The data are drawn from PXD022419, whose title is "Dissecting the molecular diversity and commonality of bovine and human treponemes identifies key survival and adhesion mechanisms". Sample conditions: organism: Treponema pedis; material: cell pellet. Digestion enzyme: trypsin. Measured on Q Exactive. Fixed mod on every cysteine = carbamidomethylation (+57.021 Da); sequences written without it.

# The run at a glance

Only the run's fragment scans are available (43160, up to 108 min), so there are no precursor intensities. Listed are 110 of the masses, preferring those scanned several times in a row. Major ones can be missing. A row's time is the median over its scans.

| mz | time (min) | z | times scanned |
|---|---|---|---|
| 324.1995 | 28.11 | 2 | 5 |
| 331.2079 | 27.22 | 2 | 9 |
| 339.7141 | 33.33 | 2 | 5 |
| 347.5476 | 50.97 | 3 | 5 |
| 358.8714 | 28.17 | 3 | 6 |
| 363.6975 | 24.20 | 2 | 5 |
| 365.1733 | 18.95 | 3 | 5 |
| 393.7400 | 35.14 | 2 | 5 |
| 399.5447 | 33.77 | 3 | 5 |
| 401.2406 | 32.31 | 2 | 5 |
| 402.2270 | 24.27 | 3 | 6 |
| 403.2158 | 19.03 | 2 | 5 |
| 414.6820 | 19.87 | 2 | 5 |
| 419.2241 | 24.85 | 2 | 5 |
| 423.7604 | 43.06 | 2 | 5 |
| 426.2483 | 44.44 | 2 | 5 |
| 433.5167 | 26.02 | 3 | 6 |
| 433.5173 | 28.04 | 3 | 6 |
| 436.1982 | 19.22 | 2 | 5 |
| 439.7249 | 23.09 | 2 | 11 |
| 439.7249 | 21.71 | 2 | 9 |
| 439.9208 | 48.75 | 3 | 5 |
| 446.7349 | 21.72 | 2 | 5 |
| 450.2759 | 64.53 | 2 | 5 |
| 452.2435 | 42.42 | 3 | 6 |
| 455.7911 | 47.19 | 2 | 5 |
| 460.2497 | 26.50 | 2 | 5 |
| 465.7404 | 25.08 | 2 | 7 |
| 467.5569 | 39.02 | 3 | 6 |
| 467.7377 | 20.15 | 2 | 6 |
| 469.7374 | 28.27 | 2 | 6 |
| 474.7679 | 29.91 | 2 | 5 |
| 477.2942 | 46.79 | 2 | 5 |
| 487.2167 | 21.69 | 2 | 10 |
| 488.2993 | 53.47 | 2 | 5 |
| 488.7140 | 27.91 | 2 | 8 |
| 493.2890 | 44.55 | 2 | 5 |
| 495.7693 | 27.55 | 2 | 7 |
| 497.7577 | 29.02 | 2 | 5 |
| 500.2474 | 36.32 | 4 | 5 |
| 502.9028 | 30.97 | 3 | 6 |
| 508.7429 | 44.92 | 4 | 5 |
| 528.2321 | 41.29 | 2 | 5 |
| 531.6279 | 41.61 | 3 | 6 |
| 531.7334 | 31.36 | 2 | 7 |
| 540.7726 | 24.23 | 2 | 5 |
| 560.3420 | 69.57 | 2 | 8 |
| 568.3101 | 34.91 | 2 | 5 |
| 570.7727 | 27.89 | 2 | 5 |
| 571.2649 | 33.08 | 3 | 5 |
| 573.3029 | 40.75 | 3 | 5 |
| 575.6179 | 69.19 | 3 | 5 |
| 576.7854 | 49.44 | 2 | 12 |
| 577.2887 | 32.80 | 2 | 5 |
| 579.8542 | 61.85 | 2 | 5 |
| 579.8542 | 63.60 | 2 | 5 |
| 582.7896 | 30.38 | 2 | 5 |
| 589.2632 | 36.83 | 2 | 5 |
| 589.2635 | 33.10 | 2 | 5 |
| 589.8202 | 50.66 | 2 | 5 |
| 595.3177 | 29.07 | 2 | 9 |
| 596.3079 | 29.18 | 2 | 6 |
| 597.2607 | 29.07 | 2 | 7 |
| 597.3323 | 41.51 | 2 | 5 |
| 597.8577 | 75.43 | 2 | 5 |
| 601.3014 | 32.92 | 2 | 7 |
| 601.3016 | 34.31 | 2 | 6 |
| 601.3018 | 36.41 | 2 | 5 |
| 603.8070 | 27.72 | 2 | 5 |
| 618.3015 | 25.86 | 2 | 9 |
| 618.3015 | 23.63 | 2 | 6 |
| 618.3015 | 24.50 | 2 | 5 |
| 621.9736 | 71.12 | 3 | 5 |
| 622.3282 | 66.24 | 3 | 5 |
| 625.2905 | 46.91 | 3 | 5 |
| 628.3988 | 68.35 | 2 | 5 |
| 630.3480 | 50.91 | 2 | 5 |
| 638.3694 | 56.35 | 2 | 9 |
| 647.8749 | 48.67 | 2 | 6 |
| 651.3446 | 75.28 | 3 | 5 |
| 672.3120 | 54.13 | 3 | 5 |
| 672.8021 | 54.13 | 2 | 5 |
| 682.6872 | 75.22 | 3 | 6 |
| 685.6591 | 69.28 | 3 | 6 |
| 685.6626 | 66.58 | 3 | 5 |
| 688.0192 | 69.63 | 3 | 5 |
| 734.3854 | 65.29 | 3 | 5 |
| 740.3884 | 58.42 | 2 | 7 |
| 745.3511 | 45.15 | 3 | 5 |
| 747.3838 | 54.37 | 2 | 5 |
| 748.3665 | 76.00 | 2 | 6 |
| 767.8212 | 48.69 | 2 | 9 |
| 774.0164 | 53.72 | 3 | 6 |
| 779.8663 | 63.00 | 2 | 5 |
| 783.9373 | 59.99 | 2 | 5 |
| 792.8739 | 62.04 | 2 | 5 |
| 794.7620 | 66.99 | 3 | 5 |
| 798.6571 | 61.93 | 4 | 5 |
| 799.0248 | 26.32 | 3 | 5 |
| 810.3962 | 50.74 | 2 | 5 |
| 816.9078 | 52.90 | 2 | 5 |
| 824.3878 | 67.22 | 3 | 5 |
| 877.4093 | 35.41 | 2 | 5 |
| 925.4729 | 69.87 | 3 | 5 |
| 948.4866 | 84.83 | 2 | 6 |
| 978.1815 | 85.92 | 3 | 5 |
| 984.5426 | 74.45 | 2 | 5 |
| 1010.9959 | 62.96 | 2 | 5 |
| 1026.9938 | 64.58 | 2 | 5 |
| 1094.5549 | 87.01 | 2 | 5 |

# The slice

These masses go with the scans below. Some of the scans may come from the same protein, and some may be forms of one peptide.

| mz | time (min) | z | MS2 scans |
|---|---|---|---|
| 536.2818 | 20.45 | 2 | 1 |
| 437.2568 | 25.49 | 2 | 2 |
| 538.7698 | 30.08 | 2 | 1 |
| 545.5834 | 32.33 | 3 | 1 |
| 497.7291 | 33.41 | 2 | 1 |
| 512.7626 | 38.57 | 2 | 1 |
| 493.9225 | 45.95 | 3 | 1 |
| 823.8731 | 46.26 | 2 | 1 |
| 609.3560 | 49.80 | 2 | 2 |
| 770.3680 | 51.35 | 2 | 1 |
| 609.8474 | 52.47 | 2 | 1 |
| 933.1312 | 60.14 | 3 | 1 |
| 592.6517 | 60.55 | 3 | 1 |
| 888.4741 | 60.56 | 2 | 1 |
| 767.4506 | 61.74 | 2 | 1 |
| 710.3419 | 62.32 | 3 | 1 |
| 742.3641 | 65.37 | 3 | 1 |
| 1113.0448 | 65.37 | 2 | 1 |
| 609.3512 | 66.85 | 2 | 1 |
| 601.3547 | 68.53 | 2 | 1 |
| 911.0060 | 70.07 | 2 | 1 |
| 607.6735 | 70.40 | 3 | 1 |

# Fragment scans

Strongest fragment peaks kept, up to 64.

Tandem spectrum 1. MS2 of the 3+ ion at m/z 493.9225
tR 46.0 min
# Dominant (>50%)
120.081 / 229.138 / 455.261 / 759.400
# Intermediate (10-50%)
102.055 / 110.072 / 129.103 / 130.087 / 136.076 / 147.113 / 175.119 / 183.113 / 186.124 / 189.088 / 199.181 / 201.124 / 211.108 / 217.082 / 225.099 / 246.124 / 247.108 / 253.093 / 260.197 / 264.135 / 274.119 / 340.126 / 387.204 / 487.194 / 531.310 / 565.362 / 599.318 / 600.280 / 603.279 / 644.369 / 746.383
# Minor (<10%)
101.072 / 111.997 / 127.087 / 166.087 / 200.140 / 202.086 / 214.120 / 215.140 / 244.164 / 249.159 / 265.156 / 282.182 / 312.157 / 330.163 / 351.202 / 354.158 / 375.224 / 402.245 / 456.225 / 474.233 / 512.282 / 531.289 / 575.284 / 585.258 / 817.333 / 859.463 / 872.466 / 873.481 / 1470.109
Ranked matches:
  QYISEIFSHDIK: 99%
From: Uncharacterized protein (TPE_1133, S6A8D3, Treponema pedis)
Assigned peaks: {"immonium F": 120.081, "immonium H": 110.072, "y1": 147.113, "immonium Y": 136.076, "int SHD": 340.126, "int FSHD": 487.194, "y1-H2O": 129.103, "b2-H2O": 274.119, "y6": 746.383, "y5": 599.318, "y2": 260.197, "y1-NH3": 130.087, "b5-H2O": 603.279, "immonium E": 102.055, "b3-H2O": 387.204, "a2": 264.135, "y7": 859.463, "y4": 512.282, "y3": 375.224, "int ISE-H2O": 312.157, "a1": 101.072, "int ISE": 330.163, "b4-H2O": 474.233}

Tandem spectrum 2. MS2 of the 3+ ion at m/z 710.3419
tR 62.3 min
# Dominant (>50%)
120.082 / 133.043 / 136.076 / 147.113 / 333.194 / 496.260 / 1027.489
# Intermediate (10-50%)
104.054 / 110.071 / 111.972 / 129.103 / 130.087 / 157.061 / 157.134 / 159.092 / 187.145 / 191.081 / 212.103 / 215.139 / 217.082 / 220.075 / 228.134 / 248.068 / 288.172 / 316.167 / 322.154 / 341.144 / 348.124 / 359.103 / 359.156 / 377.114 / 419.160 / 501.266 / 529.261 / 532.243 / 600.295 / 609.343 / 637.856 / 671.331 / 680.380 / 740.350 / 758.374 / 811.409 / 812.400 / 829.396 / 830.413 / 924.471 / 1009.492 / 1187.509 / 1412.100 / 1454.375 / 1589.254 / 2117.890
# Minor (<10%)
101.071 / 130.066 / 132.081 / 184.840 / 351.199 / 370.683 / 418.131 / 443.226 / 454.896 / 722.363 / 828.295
Ranked matches:
  DKDGIAASAICSEMALYWK: 99%
From: Phosphohexose mutase (TPE_2214, S6A1H9, Treponema pedis)
Assigned peaks: {"immonium Y": 136.076, "y3": 496.260, "y2": 333.194, "immonium C(cam)": 133.043, "y1": 147.113, "y8": 1027.489, "immonium W": 159.092, "y1-H2O": 129.103, "a5": 501.266, "b9": 829.396, "b8-H2O": 740.350, "y6": 811.409, "b5": 529.261, "y1-NH3": 130.087, "y9": 1187.509, "y4": 609.343, "b7": 671.331, "int CSE": 377.114, "y5": 680.380, "int SEMA": 419.160, "b8": 758.374, "y2-NH3": 316.167, "immonium M": 104.054, "int CSE-H2O": 359.103, "b3-H2O": 341.144, "int CS": 248.068, "b6": 600.295, "b10-H2O": 924.471, "y8-H2O": 1009.492, "int SE": 217.082, "b3": 359.156, "int SEM": 348.124, "int CS-CO": 220.075, "b8-H2O^2": 370.683}

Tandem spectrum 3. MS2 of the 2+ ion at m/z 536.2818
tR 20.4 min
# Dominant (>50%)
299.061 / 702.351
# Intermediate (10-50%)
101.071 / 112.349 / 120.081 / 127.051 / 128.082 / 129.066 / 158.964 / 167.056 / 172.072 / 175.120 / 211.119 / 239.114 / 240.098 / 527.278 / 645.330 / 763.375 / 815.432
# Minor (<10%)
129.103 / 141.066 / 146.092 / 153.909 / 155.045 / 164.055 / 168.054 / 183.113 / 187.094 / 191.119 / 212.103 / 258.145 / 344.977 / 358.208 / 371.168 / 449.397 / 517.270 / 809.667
Ranked matches:
  QQIGQVNER: 99%
From: Uncharacterized protein (TPE_1133, S6A8D3, Treponema pedis)
Assigned peaks: {"y6": 702.351, "y7": 815.432, "b2-NH3": 240.098, "b2-H2O": 239.114, "y1": 175.120, "y5": 645.330, "a1": 101.071, "parent-H2O^2": 527.278, "y4": 517.270}

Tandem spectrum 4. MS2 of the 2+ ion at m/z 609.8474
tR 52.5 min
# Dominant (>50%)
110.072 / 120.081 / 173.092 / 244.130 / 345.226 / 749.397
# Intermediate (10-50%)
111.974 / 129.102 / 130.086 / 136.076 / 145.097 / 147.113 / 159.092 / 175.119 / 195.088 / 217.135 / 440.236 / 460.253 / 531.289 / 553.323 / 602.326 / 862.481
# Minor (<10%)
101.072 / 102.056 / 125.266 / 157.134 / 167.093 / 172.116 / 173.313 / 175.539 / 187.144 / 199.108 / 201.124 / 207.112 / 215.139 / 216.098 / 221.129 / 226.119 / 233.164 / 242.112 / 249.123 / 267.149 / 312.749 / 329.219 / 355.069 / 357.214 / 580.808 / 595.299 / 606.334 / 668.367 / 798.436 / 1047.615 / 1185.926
Ranked matches:
  TAALIFAAN(deam)GIR: 99%
From: Phosphohexose mutase (TPE_2214, S6A1H9, Treponema pedis)
Assigned peaks: {"b3": 244.130, "immonium F": 120.081, "b2": 173.092, "y3": 345.226, "y7": 749.397, "y8": 862.481, "a2": 145.097, "y1": 175.119, "y6": 602.326, "y4": 460.253, "y5": 531.289, "b4": 357.214, "b3-H2O": 226.119, "a4": 329.219}

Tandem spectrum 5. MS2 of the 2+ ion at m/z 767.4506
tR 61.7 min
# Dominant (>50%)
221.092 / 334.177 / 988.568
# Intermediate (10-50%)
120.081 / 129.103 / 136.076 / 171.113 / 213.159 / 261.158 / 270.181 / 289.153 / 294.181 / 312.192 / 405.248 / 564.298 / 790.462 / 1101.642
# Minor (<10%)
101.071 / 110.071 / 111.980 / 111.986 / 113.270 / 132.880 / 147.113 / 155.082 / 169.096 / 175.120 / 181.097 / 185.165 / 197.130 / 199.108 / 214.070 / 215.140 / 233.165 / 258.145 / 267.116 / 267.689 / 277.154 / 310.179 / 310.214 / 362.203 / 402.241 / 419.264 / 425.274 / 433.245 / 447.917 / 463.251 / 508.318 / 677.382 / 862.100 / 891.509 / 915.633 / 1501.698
Ranked matches:
  YGLVLPTLLTTSQK: 99%
From: Uncharacterized protein (TPE_1133, S6A8D3, Treponema pedis)
Assigned peaks: {"b3": 334.177, "y9": 988.568, "b2": 221.092, "immonium Y": 136.076, "a4": 405.248, "y5": 564.298, "int GLV": 270.181, "int LPT": 312.192, "int LPT-H2O": 294.181, "y1-H2O": 129.103, "int LV": 213.159, "y10": 1101.642, "int GL": 171.113, "y7": 790.462, "b4": 433.245, "y4": 463.251, "int LV-CO": 185.165, "y6": 677.382, "y3": 362.203, "immonium Q": 101.071, "y1": 147.113, "y8": 891.509, "int LPTL": 425.274, "int PT-H2O": 181.097, "int PT": 199.108, "y2-NH3": 258.145, "int TL-H2O": 197.130, "int VLP": 310.214, "int TL": 215.140}

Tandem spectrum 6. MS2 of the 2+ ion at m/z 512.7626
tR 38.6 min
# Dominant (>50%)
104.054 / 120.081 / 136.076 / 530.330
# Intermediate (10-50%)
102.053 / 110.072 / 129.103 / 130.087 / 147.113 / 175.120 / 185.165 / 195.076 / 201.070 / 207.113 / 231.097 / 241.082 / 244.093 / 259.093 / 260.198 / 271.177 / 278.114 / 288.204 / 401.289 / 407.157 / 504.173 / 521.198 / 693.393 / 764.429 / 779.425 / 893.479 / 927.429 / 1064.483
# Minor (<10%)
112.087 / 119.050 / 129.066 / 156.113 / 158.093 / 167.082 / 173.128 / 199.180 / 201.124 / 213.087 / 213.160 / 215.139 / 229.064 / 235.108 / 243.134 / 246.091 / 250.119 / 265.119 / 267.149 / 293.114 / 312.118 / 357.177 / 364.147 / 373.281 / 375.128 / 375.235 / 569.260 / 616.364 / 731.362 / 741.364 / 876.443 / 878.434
Ranked matches:
  MNYNEILK: 99%
From: Phosphohexose mutase (TPE_2214, S6A1H9, Treponema pedis)
Assigned peaks: {"immonium Y": 136.076, "immonium M": 104.054, "int YNE": 407.157, "y1": 147.113, "y2": 260.198, "y1-H2O": 129.103, "y7": 893.479, "int NYNE": 521.198, "y1-NH3": 130.087, "y6": 779.425, "b2": 246.091, "y3": 373.281, "int NEI": 357.177, "b2-NH3": 229.064, "y7-NH3": 876.443, "y5": 616.364}
Further peaks fit a co-eluting peptide: LVLFHGENHDLSR (3+), giving y1 175.120, b2 213.160, y3 375.235, y6 741.364, y8 927.429, y9 1064.483

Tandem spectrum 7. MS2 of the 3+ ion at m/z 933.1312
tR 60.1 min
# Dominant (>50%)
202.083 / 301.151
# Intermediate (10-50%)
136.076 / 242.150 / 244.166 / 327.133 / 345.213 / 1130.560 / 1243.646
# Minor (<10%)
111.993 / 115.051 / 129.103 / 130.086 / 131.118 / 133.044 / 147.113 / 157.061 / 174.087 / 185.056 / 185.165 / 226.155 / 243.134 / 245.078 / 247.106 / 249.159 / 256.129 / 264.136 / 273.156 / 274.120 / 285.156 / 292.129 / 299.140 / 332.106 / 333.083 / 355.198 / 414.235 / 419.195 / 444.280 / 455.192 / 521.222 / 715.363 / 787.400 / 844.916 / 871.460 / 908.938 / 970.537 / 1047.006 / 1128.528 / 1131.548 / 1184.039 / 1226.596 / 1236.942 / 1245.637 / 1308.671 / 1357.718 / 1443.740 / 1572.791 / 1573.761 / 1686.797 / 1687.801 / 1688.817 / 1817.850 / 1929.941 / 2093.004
Ranked matches:
  SNVLQYYLEDESIICVRPSGTEPK: 99%
From: Phosphohexose mutase (TPE_2214, S6A1H9, Treponema pedis)
Assigned peaks: {"b2": 202.083, "b3": 301.151, "y2": 244.166, "immonium Y": 136.076, "y11": 1243.646, "y10": 1130.560, "int LQ": 242.150, "int YY": 327.133, "y1-H2O": 129.103, "int YY-CO": 299.140, "y15 13C": 1688.817, "y13": 1443.740, "y18": 2093.004, "y17": 1929.941, "y14": 1572.791, "a3": 273.156, "y1": 147.113, "y15": 1687.801, "int QYY": 455.192, "int QY": 292.129, "y8": 871.460, "y2-H2O": 226.155, "y3-H2O": 355.198, "y7": 715.363, "b2-NH3": 185.056, "b4": 414.235, "y1-NH3": 130.086, "y16^2": 908.938, "int ED": 245.078, "y9": 970.537, "int QY-CO": 264.136, "y20-NH3^2": 1184.039, "int DES": 332.106, "a2": 174.087, "y18^2": 1047.006, "int LE": 243.134, "immonium C(cam)": 133.044, "y11-NH3": 1226.596, "int IC": 274.120, "y19^2": 1128.528, "int YLED": 521.222}

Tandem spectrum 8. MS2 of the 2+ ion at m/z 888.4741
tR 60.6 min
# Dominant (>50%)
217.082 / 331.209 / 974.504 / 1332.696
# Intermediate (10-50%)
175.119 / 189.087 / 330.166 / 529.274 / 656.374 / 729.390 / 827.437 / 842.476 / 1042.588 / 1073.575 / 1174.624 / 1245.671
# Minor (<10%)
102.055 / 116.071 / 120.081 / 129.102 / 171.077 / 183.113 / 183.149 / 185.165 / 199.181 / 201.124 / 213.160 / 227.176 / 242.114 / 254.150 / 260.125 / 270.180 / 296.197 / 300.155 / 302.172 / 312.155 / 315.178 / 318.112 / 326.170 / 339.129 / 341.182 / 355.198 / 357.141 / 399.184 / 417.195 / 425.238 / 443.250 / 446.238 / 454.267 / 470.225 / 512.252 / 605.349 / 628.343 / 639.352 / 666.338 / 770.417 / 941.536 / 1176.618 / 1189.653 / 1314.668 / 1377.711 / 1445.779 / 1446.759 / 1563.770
Ranked matches:
  VLGEMGFTVITVPEQR: 99%
From: Phosphohexose mutase (TPE_2214, S6A1H9, Treponema pedis)
Assigned peaks: {"y4": 529.274, "y1": 175.119, "y7": 842.476, "y9": 1042.588, "y6": 729.390, "b5-H2O": 512.252, "y8": 941.536, "y12": 1377.711, "a2": 185.165, "b2": 213.160, "immonium F": 120.081, "y10": 1189.653, "b3": 270.180, "immonium E": 102.055, "y14": 1563.770, "y5": 628.343}
Further peaks fit a co-eluting peptide: SEILSATVFGNPIDGVR (2+), giving b2 217.082, b3 330.166, y3 331.209, b4 443.250, y4 446.238, y6 656.374, y7 770.417, y8 827.437, y9 974.504, y10 1073.575, y11 1174.624, y13 1332.696, y14 1445.779

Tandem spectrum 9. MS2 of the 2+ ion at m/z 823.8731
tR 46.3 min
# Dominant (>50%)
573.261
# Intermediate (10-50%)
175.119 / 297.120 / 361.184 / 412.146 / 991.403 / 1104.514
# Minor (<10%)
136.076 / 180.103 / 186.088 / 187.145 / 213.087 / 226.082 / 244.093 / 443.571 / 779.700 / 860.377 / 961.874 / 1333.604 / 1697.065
Ranked matches:
  ENADILMATDPDADR: 99%
From: Phosphohexose mutase (TPE_2214, S6A1H9, Treponema pedis)
Assigned peaks: {"y5": 573.261, "y1": 175.119, "y3": 361.184, "y9": 991.403, "y10": 1104.514, "b4-H2O": 412.146, "b3-H2O": 297.120, "b2-H2O": 226.082, "y8": 860.377, "int DP": 213.087, "b2": 244.093, "int NA": 186.088}

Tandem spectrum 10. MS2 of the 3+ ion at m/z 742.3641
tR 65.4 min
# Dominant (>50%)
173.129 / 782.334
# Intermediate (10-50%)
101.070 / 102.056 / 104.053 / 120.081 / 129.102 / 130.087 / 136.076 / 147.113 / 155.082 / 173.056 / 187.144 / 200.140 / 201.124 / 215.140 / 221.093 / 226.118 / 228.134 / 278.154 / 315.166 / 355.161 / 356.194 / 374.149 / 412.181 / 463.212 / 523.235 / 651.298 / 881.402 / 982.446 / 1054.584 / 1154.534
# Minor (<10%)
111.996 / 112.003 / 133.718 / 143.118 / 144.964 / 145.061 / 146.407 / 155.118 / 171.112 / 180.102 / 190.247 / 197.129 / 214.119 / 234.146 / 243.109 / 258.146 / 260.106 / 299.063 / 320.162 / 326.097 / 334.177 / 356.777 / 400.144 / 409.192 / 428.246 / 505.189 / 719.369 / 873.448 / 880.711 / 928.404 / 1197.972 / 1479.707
Ranked matches:
  TVNLQYPGAEGLTVMQNMMK: 99%
From: Phosphohexose mutase (TPE_2214, S6A1H9, Treponema pedis)
Assigned peaks: {"a2": 173.129, "y6": 782.334, "b3": 315.166, "immonium Y": 136.076, "b2": 201.124, "immonium Q": 101.070, "int MQN": 374.149, "y1": 147.113, "y4": 523.235, "y1-H2O": 129.102, "int PGA": 226.118, "int LT": 215.140, "immonium E": 102.056, "immonium M": 104.053, "int PGAE": 355.161, "y8": 982.446, "int LT-CO": 187.144, "int NL": 228.134, "y2": 278.154, "int NL-CO": 200.140, "int PG": 155.082, "int NLQ": 356.194, "int PGAEG": 412.181, "y5": 651.298, "y7": 881.402, "y1-NH3": 130.087, "b6": 719.369, "y3": 409.192, "int LT-H2O": 197.129, "b8": 873.448, "int GL": 171.112, "b4": 428.246, "int MQNM": 505.189, "int GL-CO": 143.118, "int MQ": 260.106, "int QN": 243.109, "int VN": 214.119}

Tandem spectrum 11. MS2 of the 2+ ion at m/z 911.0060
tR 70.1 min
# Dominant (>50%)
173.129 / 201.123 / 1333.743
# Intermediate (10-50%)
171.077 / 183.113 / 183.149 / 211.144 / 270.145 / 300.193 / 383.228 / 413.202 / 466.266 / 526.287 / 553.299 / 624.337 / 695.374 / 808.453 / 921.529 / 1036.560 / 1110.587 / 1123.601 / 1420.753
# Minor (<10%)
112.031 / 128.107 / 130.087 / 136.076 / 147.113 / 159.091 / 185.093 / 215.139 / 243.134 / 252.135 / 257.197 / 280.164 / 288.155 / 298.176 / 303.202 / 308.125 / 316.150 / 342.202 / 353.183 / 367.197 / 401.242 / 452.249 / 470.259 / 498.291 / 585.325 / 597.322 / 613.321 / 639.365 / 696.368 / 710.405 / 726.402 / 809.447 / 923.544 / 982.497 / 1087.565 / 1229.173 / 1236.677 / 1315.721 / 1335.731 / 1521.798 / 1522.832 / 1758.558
Ranked matches:
  SIVTSPLSDLIAASYGVK: 99%
From: Phosphohexose mutase (TPE_2214, S6A1H9, Treponema pedis)
Assigned peaks: {"b2": 201.123, "a2": 173.129, "y13": 1333.743, "y7": 695.374, "y11": 1123.601, "b3": 300.193, "int PLSD": 413.202, "int PL-CO": 183.149, "y6": 624.337, "y5": 553.299, "y14": 1420.753, "b2-H2O": 183.113, "int VTS-H2O": 270.145, "int PLSDL": 526.287, "y8": 808.453, "y10": 1036.560, "y9": 921.529, "y4": 466.266, "int PL": 211.144, "b4-H2O": 383.228, "int SPL": 298.176, "y15": 1521.798, "y1": 147.113, "y3": 303.202, "b5-H2O": 470.259, "int SPL-H2O": 280.164, "int VTS": 288.155, "immonium Y": 136.076, "int SP": 185.093, "y12": 1236.677, "y1-NH3": 130.087, "int SYG": 308.125, "int LSD": 316.150, "b4": 401.242, "int DLI": 342.202, "y13-H2O": 1315.721, "b6": 585.325}

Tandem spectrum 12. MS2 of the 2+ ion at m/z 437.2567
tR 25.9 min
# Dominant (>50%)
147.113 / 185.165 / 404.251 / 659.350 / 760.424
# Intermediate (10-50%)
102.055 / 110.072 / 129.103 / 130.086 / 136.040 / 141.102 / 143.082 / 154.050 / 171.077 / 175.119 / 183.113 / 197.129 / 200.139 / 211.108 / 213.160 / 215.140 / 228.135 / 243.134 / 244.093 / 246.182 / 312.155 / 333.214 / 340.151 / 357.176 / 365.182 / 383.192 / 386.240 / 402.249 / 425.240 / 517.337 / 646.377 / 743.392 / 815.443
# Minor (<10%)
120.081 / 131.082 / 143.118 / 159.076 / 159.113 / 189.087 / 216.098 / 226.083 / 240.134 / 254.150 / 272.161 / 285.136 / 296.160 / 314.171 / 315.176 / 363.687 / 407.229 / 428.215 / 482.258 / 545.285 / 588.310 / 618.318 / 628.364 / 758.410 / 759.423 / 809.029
Ranked matches:
  LNEIASVK: 99%
From: Phosphohexose mutase (TPE_2214, S6A1H9, Treponema pedis)
Assigned peaks: {"y4": 404.251, "y1": 147.113, "y7": 760.424, "y1-H2O": 129.103, "y3": 333.214, "int NE": 244.093, "y6": 646.377, "y5": 517.337, "y2": 246.182, "b2": 228.135, "b3": 357.176, "y1-NH3": 130.086, "b2-NH3": 211.108, "b3-NH3": 340.151, "y7-NH3": 743.392, "immonium E": 102.055, "y4-H2O": 386.240, "int EI-CO": 215.140, "int EI": 243.134, "a2": 200.139, "int NE-H2O": 226.083, "int AS": 159.076, "int NE-CO": 216.098, "int IAS-H2O": 254.150, "y6-H2O": 628.364, "int NEIA": 428.215, "y6-NH3^2": 315.176, "int AS-CO": 131.082, "int IAS": 272.161, "int EIA-H2O": 296.160, "int EIA": 314.171}

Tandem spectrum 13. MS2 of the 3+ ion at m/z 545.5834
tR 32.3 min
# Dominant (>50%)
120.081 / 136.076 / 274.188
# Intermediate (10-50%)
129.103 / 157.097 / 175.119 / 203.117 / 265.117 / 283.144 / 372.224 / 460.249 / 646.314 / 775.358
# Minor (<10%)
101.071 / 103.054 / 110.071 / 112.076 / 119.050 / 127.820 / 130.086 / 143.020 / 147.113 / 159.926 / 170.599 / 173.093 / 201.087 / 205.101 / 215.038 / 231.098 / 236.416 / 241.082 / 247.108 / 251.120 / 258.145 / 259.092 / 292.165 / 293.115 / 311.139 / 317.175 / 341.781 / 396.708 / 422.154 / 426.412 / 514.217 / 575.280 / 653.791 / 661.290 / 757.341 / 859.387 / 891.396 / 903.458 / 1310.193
Ranked matches:
  FYEEYKEADADVR: 99%
From: Uncharacterized protein (TPE_1133, S6A8D3, Treponema pedis)
Assigned peaks: {"immonium F": 120.081, "immonium Y": 136.076, "y2": 274.188, "y7": 775.358, "a2": 283.144, "y6": 646.314, "int YE-CO": 265.117, "y1": 175.119, "y4": 460.249, "y5": 575.280, "int EE": 259.092, "int YK": 292.165, "int EA-CO": 173.093, "y8": 903.458, "int YE": 293.115, "int EE-CO": 231.098, "int YEE": 422.154, "int EA": 201.087, "int EE-H2O": 241.082, "y7-H2O": 757.341, "b2": 311.139, "y11-H2O^2": 653.791, "int KE": 258.145}

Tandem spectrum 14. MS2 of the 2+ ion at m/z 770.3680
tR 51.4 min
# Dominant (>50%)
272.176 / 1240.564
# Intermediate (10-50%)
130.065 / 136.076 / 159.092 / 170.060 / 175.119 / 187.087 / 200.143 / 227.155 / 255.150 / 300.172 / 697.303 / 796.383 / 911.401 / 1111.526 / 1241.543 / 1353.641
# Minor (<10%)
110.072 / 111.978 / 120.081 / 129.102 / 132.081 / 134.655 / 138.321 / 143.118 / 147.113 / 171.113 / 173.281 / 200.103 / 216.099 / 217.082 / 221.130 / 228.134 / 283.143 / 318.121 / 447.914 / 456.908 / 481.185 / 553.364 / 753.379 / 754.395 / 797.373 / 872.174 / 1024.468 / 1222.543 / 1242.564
Ranked matches:
  WIESIDVQAYCR: 99%
From: Uncharacterized protein (TPE_1133, S6A8D3, Treponema pedis)
Assigned peaks: {"a2": 272.176, "y10": 1240.564, "y9": 1111.526, "y6": 796.383, "immonium W": 159.092, "y7": 911.401, "immonium Y": 136.076, "y1": 175.119, "y11": 1353.641, "b2": 300.172, "y5": 697.303, "y10-H2O": 1222.543, "int ES": 217.082, "int VQ": 228.134, "y3-NH3": 481.185, "y2-NH3": 318.121, "int QA": 200.103}

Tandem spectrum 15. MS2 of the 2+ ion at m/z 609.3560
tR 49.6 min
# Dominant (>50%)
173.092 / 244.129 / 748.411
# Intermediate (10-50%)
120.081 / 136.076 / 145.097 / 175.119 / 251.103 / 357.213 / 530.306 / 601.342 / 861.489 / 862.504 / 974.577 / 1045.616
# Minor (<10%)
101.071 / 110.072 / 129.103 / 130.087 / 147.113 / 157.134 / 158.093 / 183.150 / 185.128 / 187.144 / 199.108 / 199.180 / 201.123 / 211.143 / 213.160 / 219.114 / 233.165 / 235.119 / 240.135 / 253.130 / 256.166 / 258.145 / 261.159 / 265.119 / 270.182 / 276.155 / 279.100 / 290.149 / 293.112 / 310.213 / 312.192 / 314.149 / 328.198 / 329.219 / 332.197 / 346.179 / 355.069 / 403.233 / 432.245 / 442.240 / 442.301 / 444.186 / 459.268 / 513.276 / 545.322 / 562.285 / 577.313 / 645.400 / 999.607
Against scan 4, the neutral mass is about 0.98 Da lighter. Recurring here: that scan's b2, b3, b4 and y1. Moved by the same mass: that scan's y4 to 459.268, y5 to 530.306, y6 to 601.342, y7 to 748.411, y8 to 861.489.
Ranked matches:
  TAALIFAANGIR: 99%
From: Phosphohexose mutase (TPE_2214, S6A1H9, Treponema pedis)
Assigned peaks: {"y7": 748.411, "b3": 244.129, "b2": 173.092, "y8": 861.489, "a2": 145.097, "y6": 601.342, "immonium F": 120.081, "y5": 530.306, "y1": 175.119, "y10": 1045.616, "b4": 357.213, "y9": 974.577, "a4": 329.219, "y4": 459.268, "int AL-CO": 157.134, "int AL": 185.128, "int IFA": 332.197, "y4-NH3": 442.240, "int IF-CO": 233.165, "int FA": 219.114, "y1-NH3": 158.093, "int AAL": 256.166, "int IF": 261.159, "y5-NH3": 513.276, "y3-NH3": 328.198, "int IFAA": 403.233, "int FAA": 290.149}

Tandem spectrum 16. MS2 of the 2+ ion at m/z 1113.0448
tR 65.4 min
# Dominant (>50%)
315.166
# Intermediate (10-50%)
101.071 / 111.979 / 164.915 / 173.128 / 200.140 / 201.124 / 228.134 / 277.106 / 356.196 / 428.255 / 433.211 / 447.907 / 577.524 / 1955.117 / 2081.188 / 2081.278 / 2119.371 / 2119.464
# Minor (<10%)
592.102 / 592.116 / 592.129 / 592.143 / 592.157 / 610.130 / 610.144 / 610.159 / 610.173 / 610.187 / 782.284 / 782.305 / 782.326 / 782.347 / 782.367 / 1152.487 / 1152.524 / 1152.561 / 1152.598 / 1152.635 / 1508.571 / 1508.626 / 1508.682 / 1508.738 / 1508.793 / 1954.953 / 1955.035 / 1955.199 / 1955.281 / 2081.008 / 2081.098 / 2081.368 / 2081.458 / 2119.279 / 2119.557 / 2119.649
The same neutral mass as scan 10, at another charge and at about the same time. Recurring here: scan 10's b2, b3, b4 and y6.
Ranked matches:
  TVNLQYPGAEGLTVMQNMMK: 90%
From: Phosphohexose mutase (TPE_2214, S6A1H9, Treponema pedis)
Assigned peaks: {"b3": 315.166, "b2": 201.124, "a2": 173.128, "immonium Q": 101.071, "int NLQ": 356.196, "b4": 428.255, "y10": 1152.561, "y6": 782.326}

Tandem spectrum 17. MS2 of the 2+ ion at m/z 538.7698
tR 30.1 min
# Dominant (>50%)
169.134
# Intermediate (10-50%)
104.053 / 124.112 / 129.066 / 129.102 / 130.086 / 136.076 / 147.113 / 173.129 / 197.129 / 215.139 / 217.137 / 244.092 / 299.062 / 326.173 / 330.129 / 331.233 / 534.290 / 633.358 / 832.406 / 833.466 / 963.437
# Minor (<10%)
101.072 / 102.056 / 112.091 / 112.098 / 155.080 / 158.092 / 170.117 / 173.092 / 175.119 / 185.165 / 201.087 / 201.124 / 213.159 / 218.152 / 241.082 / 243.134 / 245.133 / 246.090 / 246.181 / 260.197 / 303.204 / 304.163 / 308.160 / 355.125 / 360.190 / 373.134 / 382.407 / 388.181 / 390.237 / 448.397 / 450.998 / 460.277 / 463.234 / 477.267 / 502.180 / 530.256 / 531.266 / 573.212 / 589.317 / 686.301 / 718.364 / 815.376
Ranked matches:
  LMNEEEALK: 99%
From: Phosphohexose mutase (TPE_2214, S6A1H9, Treponema pedis)
Assigned peaks: {"a2": 217.137, "y7": 832.406, "y1-H2O": 129.102, "y1": 147.113, "y8": 963.437, "y1-NH3": 130.086, "int EEA": 330.129, "y3": 331.233, "immonium M": 104.053, "parent-NH3^2": 530.256, "y2": 260.197, "y5": 589.317, "y4": 460.277, "int NEEE": 502.180, "y6": 718.364, "y7-NH3": 815.376, "immonium E": 102.056, "int NEE": 373.134, "b2": 245.133, "int NEE-H2O": 355.125}
Further peaks fit a co-eluting peptide: EITVVGSSGVK (2+), giving b2 243.134, y2 246.181, y3 303.204, y4 390.237, y5 477.267, y6 534.290, y7 633.358

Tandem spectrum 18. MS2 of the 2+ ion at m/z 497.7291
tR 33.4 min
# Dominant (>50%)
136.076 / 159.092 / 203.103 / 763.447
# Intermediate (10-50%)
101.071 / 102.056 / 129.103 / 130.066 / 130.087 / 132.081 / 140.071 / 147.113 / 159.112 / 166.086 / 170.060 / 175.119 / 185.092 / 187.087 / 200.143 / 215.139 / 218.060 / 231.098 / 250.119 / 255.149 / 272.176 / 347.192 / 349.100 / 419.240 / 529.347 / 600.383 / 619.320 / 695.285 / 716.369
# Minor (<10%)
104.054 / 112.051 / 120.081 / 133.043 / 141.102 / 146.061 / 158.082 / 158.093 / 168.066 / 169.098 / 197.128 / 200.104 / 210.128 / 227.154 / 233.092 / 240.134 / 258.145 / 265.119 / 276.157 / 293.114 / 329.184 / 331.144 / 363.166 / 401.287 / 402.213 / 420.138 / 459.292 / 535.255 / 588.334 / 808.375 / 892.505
Ranked matches:
  WICGMAEK: 99%
From: Phosphohexose mutase (TPE_2214, S6A1H9, Treponema pedis)
Assigned peaks: {"immonium W": 159.092, "a2": 272.176, "y6": 695.285, "y1-H2O": 129.103, "y1": 147.113, "immonium E": 102.056, "y1-NH3": 130.087, "y3": 347.192, "y7": 808.375, "immonium C(cam)": 133.043, "y2": 276.157, "y2-H2O": 258.145, "y5": 535.255, "immonium M": 104.054, "y3-H2O": 329.184}
Further peaks fit a co-eluting peptide: TEYAQIIR (2+), giving y1 175.119, b2 231.098, y3 401.287, y4 529.347, y5 600.383, y6 763.447

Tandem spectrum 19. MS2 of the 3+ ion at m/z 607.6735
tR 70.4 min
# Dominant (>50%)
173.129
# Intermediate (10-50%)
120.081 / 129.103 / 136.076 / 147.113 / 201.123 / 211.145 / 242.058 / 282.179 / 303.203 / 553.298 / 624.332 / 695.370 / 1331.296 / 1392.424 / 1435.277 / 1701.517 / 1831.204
The same neutral mass as scan 11, in a different charge state and at about the same time. The peaks in common include that scan's b2, y1, y3, y5, y6 and y7.
Ranked matches:
  SIVTSPLSDLIAASYGVK: 90%
From: Phosphohexose mutase (TPE_2214, S6A1H9, Treponema pedis)
Assigned peaks: {"a2": 173.129, "y7": 695.370, "b2": 201.123, "y6": 624.332, "y5": 553.298, "y3": 303.203, "immonium Y": 136.076, "y1-H2O": 129.103, "b3-H2O": 282.179, "y1": 147.113, "int PL": 211.145}

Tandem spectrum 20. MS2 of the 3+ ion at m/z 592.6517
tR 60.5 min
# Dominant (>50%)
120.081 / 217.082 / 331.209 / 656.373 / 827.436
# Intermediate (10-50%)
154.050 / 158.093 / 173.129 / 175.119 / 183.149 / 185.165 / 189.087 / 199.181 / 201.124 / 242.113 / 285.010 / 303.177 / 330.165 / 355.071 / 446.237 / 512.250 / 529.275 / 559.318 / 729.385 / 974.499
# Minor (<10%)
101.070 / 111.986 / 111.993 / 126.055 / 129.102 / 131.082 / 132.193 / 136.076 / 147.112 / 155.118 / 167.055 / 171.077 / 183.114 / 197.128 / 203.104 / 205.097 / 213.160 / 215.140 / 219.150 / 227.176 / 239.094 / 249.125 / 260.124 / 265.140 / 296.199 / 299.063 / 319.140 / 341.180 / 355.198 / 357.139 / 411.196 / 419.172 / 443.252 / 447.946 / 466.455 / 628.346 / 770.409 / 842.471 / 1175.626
The same neutral mass as scan 8, in a different charge state and at about the same time. Shared peaks include that scan's b2, y1, y4, y5, y6 and y7.
Ranked matches:
  VLGEMGFTVITVPEQR: 90%
From: Phosphohexose mutase (TPE_2214, S6A1H9, Treponema pedis)
Assigned peaks: {"immonium F": 120.081, "y4": 529.275, "y1": 175.119, "y6": 729.385, "a2": 185.165, "b5-H2O": 512.250, "y1-NH3": 158.093, "y2": 303.177, "y7": 842.471, "y4^2": 265.140, "b2": 213.160, "immonium Q": 101.070, "y5": 628.346}
Further peaks fit a co-eluting peptide: SEILSATVFGNPIDGVR (3+), giving b2 217.082, b3 330.165, y3 331.209, b4 443.252, y4 446.237, y5 559.318, y6 656.373, y8 827.436, y9 974.499

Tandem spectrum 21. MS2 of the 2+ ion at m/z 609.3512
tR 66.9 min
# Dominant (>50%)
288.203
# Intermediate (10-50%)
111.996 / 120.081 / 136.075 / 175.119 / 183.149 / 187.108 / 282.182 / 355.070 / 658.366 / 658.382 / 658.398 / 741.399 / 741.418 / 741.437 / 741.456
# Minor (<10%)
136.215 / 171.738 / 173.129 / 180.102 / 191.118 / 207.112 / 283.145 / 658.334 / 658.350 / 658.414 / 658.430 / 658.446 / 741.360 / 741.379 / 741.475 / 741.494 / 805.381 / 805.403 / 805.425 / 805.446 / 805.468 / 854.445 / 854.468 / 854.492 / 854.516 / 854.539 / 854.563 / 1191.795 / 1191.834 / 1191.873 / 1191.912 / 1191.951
Ranked matches:
  VSLLM(ox)AIADLR: 99%
From: Uncharacterized protein (TPE_1133, S6A8D3, Treponema pedis)
Assigned peaks: {"y2": 288.203, "y1": 175.119, "b3-H2O": 282.182, "b2": 187.108, "y8-CH4SO": 854.516, "y7": 805.425}

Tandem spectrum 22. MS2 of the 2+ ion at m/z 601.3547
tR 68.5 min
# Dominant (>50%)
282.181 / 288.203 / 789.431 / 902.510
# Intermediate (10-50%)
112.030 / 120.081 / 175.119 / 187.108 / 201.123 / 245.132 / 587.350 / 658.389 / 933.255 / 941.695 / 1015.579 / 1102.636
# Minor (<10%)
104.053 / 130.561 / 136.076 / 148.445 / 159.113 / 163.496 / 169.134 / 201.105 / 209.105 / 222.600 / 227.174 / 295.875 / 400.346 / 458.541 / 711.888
Against scan 21, this peptide measures about 15.99 Da lighter. Recurring here: scan 21's b2, y1 and y2. Shifted by that mass: that scan's y7 to 789.431.
Ranked matches:
  VSLLMAIADLR: 99%
From: Uncharacterized protein (TPE_1133, S6A8D3, Treponema pedis)
Assigned peaks: {"y2": 288.203, "y7": 789.431, "b3-H2O": 282.181, "y8": 902.510, "y6": 658.389, "y1": 175.119, "int SL": 201.123, "b2": 187.108, "y5": 587.350, "int LM": 245.132, "y10": 1102.636, "y9": 1015.579, "int LL": 227.174, "immonium M": 104.053, "a2": 159.113}

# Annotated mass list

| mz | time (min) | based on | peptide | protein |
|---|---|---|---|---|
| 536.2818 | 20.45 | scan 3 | QQIGQVNER | Uncharacterized protein (S6A8D3) |
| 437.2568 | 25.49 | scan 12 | LNEIASVK | Phosphohexose mutase (S6A1H9) |
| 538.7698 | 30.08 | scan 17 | LMNEEEALK | Phosphohexose mutase (S6A1H9) |
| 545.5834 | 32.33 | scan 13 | FYEEYKEADADVR | Uncharacterized protein (S6A8D3) |
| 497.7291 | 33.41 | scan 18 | WICGMAEK | Phosphohexose mutase (S6A1H9) |
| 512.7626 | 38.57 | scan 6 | MNYNEILK | Phosphohexose mutase (S6A1H9) |
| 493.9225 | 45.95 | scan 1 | QYISEIFSHDIK | Uncharacterized protein (S6A8D3) |
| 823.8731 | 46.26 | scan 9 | ENADILMATDPDADR | Phosphohexose mutase (S6A1H9) |
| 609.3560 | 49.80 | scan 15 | TAALIFAANGIR | Phosphohexose mutase (S6A1H9) |
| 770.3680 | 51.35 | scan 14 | WIESIDVQAYCR | Uncharacterized protein (S6A8D3) |
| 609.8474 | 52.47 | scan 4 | TAALIFAAN(deam)GIR | Phosphohexose mutase (S6A1H9) |
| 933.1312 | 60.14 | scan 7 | SNVLQYYLEDESIICVRPSGTEPK | Phosphohexose mutase (S6A1H9) |
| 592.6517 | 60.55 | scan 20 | VLGEMGFTVITVPEQR | Phosphohexose mutase (S6A1H9) |
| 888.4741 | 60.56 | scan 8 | VLGEMGFTVITVPEQR | Phosphohexose mutase (S6A1H9) |
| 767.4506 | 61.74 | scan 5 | YGLVLPTLLTTSQK | Uncharacterized protein (S6A8D3) |
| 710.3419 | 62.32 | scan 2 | DKDGIAASAICSEMALYWK | Phosphohexose mutase (S6A1H9) |
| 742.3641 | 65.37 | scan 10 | TVNLQYPGAEGLTVMQNMMK | Phosphohexose mutase (S6A1H9) |
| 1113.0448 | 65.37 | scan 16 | TVNLQYPGAEGLTVMQNMMK | Phosphohexose mutase (S6A1H9) |
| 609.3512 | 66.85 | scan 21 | VSLLM(ox)AIADLR | Uncharacterized protein (S6A8D3) |
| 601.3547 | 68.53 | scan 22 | VSLLMAIADLR | Uncharacterized protein (S6A8D3) |
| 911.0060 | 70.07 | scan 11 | SIVTSPLSDLIAASYGVK | Phosphohexose mutase (S6A1H9) |
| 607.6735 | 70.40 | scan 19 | SIVTSPLSDLIAASYGVK | Phosphohexose mutase (S6A1H9) |

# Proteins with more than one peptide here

- Scans 1, 3, 5, 13, 14, 21 and 22: 6 peptides of Uncharacterized protein (TPE_1133, S6A8D3, Treponema pedis). These scans cover residues 203-216, 300-311, 327-335, 349-361, 429-440 and 492-502 of its 603 residues.
- Scans 2, 4, 6, 7, 8, 9, 10, 11, 12, 15, 16, 17, 18, 19 and 20: 11 peptides of Phosphohexose mutase (TPE_2214, S6A1H9, Treponema pedis). These scans cover residues 1-8, 111-122, 192-200, 254-269, 299-313, 360-377, 387-394, 421-439, 463-482, 489-496 and 525-548 of its 587 residues.